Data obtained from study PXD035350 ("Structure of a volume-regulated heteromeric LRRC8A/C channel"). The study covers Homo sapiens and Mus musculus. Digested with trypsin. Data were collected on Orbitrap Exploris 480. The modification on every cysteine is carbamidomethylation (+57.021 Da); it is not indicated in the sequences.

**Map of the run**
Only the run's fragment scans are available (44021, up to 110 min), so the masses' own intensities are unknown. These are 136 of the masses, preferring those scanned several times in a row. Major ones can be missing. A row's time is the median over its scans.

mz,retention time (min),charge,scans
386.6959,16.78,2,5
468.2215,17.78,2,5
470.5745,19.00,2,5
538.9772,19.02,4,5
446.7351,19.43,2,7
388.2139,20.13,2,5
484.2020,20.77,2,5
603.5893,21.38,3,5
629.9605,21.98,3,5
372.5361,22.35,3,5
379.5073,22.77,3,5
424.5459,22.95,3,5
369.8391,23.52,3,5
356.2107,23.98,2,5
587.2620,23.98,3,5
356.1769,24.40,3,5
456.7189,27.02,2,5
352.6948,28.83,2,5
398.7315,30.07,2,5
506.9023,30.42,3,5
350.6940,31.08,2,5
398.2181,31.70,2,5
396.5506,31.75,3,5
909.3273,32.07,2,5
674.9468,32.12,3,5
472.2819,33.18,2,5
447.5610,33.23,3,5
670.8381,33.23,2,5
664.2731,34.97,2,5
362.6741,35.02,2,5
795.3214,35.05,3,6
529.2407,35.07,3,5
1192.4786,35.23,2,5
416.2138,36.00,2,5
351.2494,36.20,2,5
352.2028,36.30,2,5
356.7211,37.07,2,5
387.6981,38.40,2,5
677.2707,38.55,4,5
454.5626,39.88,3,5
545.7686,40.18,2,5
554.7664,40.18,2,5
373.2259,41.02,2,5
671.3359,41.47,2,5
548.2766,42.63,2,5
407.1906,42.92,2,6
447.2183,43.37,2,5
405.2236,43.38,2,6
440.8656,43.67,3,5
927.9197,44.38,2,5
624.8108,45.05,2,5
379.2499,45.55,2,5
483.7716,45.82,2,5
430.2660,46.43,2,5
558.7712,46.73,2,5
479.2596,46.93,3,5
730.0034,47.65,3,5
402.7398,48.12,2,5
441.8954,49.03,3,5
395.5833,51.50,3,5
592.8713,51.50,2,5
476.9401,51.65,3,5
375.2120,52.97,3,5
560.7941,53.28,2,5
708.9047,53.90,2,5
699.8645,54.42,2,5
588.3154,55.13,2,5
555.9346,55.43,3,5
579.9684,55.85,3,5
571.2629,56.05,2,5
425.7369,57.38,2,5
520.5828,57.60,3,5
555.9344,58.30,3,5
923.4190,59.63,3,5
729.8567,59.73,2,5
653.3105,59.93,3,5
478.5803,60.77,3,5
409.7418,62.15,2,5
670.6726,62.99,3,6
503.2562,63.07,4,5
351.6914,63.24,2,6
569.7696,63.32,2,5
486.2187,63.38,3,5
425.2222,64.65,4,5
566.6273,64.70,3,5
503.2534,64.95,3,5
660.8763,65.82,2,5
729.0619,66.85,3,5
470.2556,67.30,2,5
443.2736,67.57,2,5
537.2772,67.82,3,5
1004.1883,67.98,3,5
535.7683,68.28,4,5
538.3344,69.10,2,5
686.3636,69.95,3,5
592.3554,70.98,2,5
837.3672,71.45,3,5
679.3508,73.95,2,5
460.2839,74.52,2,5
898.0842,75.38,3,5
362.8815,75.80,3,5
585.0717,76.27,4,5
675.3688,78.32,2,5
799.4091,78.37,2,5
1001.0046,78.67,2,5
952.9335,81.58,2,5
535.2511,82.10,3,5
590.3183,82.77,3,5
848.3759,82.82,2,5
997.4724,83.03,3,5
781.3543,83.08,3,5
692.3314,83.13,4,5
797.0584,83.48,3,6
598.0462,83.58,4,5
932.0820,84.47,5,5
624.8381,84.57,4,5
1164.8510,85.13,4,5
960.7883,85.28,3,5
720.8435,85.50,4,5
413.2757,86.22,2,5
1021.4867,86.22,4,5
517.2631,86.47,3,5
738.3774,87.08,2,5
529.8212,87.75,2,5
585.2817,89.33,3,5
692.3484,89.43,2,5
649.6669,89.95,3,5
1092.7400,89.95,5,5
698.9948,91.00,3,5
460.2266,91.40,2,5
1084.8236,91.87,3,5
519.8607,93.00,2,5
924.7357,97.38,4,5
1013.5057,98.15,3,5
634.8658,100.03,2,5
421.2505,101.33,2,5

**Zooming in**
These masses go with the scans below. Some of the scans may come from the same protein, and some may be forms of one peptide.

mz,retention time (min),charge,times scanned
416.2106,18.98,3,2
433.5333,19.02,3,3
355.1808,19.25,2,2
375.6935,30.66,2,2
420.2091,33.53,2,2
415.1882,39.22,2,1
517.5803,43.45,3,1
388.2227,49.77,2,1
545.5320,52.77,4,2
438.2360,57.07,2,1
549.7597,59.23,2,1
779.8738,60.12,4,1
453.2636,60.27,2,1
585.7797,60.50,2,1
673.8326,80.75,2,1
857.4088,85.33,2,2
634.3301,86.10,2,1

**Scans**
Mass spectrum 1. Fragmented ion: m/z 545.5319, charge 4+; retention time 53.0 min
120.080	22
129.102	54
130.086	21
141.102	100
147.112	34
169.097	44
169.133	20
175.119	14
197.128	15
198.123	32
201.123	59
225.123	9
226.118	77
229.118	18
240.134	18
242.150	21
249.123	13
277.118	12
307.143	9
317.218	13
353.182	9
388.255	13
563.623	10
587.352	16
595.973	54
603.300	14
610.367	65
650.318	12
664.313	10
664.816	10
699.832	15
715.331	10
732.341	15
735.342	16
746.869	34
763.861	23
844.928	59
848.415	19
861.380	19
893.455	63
Suggested sequence: PAPQPPVPRPEHCEGAAAGLK
Chance of being right: 90%
Ion assignments:
a2	141.102
int PQ	226.118
y17++	893.455
y16++	844.928
y1-H2O	129.102
y17+++	595.973
b2	169.097
y1	147.112
y14++	746.869
int PQ-CO	198.123
y1-NH3	130.086
int AGL	242.150
int PV-CO	169.133
y7	587.352
int PV	197.128
y3	317.218
y4	388.255
y16+++	563.623

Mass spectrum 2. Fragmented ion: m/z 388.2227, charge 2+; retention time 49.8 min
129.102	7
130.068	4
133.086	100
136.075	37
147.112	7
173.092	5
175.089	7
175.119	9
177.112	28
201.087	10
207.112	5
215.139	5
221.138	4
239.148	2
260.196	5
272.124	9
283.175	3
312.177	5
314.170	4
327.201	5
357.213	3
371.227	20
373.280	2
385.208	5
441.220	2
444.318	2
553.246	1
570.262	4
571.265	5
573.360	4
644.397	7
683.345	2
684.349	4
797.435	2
Suggested sequence: MAEALIK
Chance of being right: 90%
Ion assignments:
y1	147.112
a2	175.089
y6	644.397
y1-H2O	129.102
y2	260.196
y5	573.360
y4	444.318
y3	373.280

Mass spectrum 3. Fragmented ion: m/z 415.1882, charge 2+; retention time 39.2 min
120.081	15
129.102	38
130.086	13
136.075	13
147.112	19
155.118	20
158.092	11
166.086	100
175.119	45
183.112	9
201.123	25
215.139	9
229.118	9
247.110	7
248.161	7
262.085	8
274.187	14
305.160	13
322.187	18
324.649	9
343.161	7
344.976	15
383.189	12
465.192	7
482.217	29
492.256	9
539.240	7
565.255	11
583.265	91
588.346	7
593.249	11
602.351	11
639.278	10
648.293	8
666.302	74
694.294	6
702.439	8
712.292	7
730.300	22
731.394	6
Suggested sequence: unidentified

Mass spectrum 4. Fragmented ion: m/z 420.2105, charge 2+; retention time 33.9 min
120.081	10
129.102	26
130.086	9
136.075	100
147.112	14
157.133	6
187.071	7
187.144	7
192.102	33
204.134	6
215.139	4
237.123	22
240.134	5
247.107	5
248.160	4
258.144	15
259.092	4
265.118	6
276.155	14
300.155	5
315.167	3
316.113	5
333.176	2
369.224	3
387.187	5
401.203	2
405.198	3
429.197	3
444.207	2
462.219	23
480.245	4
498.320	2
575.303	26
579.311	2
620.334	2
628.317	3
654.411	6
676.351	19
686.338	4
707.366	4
Suggested sequence: YTLGEEK
Chance of being right: 99%
Ion assignments:
immonium Y	136.075
y1-H2O	129.102
y5	575.303
y4	462.219
a2	237.123
y6	676.351
y2-H2O	258.144
y1	147.112
y2	276.155
y1-NH3	130.086
int TL-CO	187.144
int GE	187.071
b2	265.118
int GEE	316.113
y3-H2O	387.187
int LGE	300.155
b2-H2O	247.107
int TL	215.139
int EE	259.092
int LGEE	429.197
y3	405.198
int TLGE	401.203
y4-H2O	444.207

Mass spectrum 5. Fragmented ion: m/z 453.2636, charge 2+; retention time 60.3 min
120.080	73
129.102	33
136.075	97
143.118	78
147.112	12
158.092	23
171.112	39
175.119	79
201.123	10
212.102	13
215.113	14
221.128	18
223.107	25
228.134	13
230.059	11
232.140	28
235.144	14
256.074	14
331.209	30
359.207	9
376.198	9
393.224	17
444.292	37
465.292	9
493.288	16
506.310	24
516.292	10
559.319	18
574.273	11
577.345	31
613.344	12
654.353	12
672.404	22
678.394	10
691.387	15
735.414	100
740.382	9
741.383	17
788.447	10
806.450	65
Suggested sequence: VAGTALAFR
Chance of being right: 99%
Ion assignments:
y7	735.414
y1	175.119
a2	143.118
immonium F	120.080
y8	806.450
b2	171.112
y5	577.345
y4	506.310
y1-NH3	158.092
y3	393.224
b3	228.134
y8-H2O	788.447
y6	678.394
y7-H2O++	359.207
y3-NH3	376.198

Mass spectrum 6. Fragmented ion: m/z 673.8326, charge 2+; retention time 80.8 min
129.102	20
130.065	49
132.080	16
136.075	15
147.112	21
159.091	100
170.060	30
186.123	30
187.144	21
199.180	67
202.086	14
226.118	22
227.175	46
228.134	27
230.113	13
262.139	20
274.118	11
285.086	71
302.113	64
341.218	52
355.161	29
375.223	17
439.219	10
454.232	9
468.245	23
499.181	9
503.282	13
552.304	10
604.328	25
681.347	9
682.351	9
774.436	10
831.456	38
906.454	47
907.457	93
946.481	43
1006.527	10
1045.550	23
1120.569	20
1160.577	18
Suggested sequence: WDVDGGLTQIDK
Chance of being right: 99%
Ion assignments:
immonium W	159.091
b2	302.113
y9	946.481
y8	831.456
int GGL	228.134
y5	604.328
y10	1045.550
y1	147.112
y1-H2O	129.102
y2	262.139
y11	1160.577
y3	375.223
y4	503.282
a2	274.118
y7	774.436

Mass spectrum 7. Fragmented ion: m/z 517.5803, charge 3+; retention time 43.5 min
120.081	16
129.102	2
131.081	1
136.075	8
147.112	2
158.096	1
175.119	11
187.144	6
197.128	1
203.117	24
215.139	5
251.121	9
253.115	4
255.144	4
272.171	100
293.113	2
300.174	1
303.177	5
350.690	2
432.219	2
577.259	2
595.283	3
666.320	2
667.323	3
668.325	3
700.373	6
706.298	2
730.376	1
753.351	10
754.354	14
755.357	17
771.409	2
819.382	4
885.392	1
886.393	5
Suggested sequence: EIYENMAPGENKR
Chance of being right: 90%
Ion assignments:
y1	175.119
immonium Y	136.075
y6	700.373
a2	215.139
y6++	350.690
y7	771.409
Apparently also in the isolation window: FMSAYEQR (2+), giving y2 303.177, y3 432.219, y4 595.283, y5 666.320, y6 753.351

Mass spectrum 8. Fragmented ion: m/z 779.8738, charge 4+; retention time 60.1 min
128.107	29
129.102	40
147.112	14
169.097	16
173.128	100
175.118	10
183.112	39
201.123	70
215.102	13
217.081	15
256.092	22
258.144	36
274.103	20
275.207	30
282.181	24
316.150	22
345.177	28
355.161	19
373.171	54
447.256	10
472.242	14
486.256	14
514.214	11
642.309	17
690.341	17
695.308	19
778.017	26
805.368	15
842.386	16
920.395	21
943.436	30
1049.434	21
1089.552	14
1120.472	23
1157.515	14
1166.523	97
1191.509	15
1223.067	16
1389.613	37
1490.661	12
Suggested sequence: VTVDTGVIPASEEKAETPTAAEDDNEGDKK
Chance of being right: 90%
Ion assignments:
a2	173.128
y22++	1166.523
b2	201.123
int VDTG	373.171
y1-H2O	129.102
b2-H2O	183.112
y13	1389.613
int EK	258.144
y2	275.207
y22+++	778.017
b3-H2O	282.181
y10	1120.472
int DTG-H2O	256.092
int TVD	316.150
y8	920.395
y9	1049.434
int DTG	274.103
y13++	695.308
y6	690.341
int PASEEK	642.309
y23++	1223.067
int PA	169.097
y11	1191.509
int DT	217.081
y7	805.368
y22-H2O++	1157.515
y1	147.112
int VD	215.102
y14	1490.661
int PASEE	514.214
y4	447.256

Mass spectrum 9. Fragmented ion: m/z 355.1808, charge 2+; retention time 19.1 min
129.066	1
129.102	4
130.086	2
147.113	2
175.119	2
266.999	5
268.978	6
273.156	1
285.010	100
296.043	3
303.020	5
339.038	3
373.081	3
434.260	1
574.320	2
Suggested sequence: AGM[+15.9949]SSLK
Chance of being right: 90%
Ion assignments:
y1-H2O	129.102
y1	147.113
y6-CH4SO	574.320
y1-NH3	130.086
y4	434.260
b2	129.066

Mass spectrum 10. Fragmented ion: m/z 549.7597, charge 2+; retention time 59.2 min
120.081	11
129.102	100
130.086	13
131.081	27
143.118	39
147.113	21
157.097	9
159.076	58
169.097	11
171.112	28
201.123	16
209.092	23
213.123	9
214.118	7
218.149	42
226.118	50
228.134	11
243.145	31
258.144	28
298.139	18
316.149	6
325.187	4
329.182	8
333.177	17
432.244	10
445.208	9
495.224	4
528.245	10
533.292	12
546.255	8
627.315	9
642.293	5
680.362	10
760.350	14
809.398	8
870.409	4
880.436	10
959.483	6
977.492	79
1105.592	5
Suggested sequence: VEDIFTSCK
Chance of being right: 85%
Ion assignments:
y1-H2O	129.102
y1	147.113
a2	201.123
y1-NH3	130.086
immonium F	120.081
a3	316.149
y5	642.293
y4	495.224
y7	870.409

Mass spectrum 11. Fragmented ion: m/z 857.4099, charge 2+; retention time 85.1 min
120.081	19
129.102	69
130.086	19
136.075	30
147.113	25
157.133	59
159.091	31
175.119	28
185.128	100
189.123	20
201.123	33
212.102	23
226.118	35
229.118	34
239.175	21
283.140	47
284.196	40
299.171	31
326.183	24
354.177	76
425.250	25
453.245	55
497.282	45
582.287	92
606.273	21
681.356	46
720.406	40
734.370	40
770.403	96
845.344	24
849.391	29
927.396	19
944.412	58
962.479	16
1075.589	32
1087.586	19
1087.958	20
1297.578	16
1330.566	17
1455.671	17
Suggested sequence: NAIDDGCVVPGAGAVEVA
Chance of being right: 90%
Ion assignments:
y9	770.403
b9	944.412
b3	299.171
b8	845.344
y2	189.123
b14	1297.578

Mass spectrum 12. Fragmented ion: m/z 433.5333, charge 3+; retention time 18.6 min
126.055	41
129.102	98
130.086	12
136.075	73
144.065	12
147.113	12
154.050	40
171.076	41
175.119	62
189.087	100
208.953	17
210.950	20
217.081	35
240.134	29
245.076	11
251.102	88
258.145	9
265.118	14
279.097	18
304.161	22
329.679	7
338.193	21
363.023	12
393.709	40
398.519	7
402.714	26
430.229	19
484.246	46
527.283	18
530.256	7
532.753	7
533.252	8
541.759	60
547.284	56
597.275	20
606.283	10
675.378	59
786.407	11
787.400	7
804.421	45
Suggested sequence: SEDYEKDKER
Chance of being right: 99%
Ion assignments:
a2	189.087
int DY-CO	251.102
immonium Y	136.075
y1	175.119
y8++	541.759
y5	675.378
y4	547.284
y7++	484.246
y6	804.421
y6-H2O++	393.709
b2	217.081
int EK-H2O	240.134
y6++	402.714
y2	304.161
y5++	338.193
y9-H2O++	597.275
int DY	279.097
y6-H2O	786.407
int ED	245.076
y9++	606.283
int EK	258.145
y8-H2O++ isotope	533.252
y5-NH3++	329.679
y6-NH3	787.400
y4-NH3	530.256
y8-H2O++	532.753

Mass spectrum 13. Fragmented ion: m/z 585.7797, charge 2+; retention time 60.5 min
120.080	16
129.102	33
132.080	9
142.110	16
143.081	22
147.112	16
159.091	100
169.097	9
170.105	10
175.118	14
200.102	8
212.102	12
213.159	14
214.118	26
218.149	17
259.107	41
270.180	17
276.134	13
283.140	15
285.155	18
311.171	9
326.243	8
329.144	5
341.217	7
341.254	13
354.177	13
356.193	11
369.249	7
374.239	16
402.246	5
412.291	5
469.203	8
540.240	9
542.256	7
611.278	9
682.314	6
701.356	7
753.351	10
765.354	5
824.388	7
Suggested sequence: unidentified

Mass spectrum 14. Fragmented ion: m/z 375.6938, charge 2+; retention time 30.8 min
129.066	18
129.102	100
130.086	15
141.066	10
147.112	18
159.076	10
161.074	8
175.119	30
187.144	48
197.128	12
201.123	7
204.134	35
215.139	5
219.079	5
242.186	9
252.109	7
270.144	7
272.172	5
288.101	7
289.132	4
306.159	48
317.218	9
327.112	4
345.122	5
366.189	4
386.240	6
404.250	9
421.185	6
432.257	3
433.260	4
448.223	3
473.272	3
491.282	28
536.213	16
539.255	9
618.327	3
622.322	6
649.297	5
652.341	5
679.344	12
Suggested sequence: AGMSSLKG
Chance of being right: 99%
Ion assignments:
y2	204.134
y5	491.282
b2	129.066
y7	679.344
y3	317.218
y4	404.250
y6	622.322
y4-H2O	386.240
y5-H2O	473.272

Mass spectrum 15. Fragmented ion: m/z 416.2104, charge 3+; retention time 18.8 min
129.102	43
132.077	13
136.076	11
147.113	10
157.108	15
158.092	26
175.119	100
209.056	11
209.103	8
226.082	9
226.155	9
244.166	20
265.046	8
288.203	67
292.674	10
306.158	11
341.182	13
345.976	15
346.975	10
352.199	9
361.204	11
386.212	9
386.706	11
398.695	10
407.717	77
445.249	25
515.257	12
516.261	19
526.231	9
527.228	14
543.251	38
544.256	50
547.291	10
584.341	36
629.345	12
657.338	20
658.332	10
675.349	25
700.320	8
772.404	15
Suggested sequence: NQDPAHPDKPK
Chance of being right: 99%
Ion assignments:
y1-H2O	129.102
y5	584.341
y8++	445.249
y2	244.166
y6++	361.204
y1	147.113
y5++	292.674
b2-NH3	226.082
b5	526.231
y6-H2O++	352.199
y2-H2O	226.155

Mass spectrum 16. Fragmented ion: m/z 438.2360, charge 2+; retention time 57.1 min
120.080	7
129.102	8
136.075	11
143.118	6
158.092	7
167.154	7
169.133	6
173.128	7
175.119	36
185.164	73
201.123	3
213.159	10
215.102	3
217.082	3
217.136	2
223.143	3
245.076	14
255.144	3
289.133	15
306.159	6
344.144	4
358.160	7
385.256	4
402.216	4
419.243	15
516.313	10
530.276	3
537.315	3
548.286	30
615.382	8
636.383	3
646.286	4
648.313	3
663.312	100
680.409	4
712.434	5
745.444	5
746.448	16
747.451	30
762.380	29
Suggested sequence: LVDEIMR
Chance of being right: 99%
Ion assignments:
y5	663.312
a2	185.164
y1	175.119
y4	548.286
y6	762.380
y3	419.243
y2-NH3	289.133
int DE	245.076
b2	213.159
y1-NH3	158.092
int DEI	358.160
y2	306.159
int VDE	344.144
y3-NH3	402.216
y5-NH3	646.286
y4-H2O	530.276
int VD	215.102
int DE-CO	217.082

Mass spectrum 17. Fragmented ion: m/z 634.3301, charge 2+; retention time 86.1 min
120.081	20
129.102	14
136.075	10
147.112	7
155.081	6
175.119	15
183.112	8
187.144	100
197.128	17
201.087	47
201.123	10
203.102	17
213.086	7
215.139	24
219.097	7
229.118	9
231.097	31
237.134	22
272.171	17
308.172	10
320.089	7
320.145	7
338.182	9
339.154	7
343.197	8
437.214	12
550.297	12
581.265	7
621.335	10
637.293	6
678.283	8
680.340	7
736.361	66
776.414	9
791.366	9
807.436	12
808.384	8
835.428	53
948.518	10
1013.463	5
Suggested sequence: VHAELADVLTEA
Chance of being right: 99%
Ion assignments:
b7	736.361
b8	835.428
y2-H2O	201.087
b2	237.134
a8	807.436
b5	550.297
b4	437.214
b6	621.335
b3	308.172
b9	948.518
y2	219.097
y3	320.145

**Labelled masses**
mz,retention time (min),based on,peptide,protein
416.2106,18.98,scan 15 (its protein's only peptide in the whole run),NQDPAHPDKPK,SMG8 (rests on one peptide)
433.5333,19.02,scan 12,SEDYEKDKER,PHF3
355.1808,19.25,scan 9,AGM[+15.9949]SSLK,CCT6A (or a close relative)
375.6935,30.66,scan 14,AGMSSLKG,CCT6A
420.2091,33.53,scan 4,YTLGEEK,CCT6A (or a close relative)
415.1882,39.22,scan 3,unknown,-
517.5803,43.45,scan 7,EIYENMAPGENKR,PSMD2
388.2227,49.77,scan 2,MAEALIK,CCT6A (or a close relative)
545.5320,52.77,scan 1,PAPQPPVPRPEHCEGAAAGLK,ZNRD2
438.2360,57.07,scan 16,LVDEIMR,CCT6A (or a close relative)
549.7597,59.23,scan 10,VEDIFTSCK,PSMD2
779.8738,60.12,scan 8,VTVDTGVIPASEEKAETPTAAEDDNEGDKK,EIF5B
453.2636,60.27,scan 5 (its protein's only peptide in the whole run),VAGTALAFR,MARK4 (rests on one peptide)
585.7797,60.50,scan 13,unknown,-
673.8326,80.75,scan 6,WDVDGGLTQIDK,PSMD2
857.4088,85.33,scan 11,NAIDDGCVVPGAGAVEVA,CCT6A
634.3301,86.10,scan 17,VHAELADVLTEA,CCT6A

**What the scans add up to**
- Scans 2, 4, 9, 11, 14, 16 and 17: 7 peptides of T-complex protein 1 subunit zeta (CCT6A, P40227). These scans cover residues 160-171, 353-359, 400-424 and 517-531 of its 531 residues. 4 of the peptides could also come from a close relative.
- Scans 6, 7 and 10: 3 peptides of 26S proteasome non-ATPase regulatory subunit 2 (PSMD2, Q13200). These scans cover residues 108-120, 278-286 and 420-431 of its 908 residues.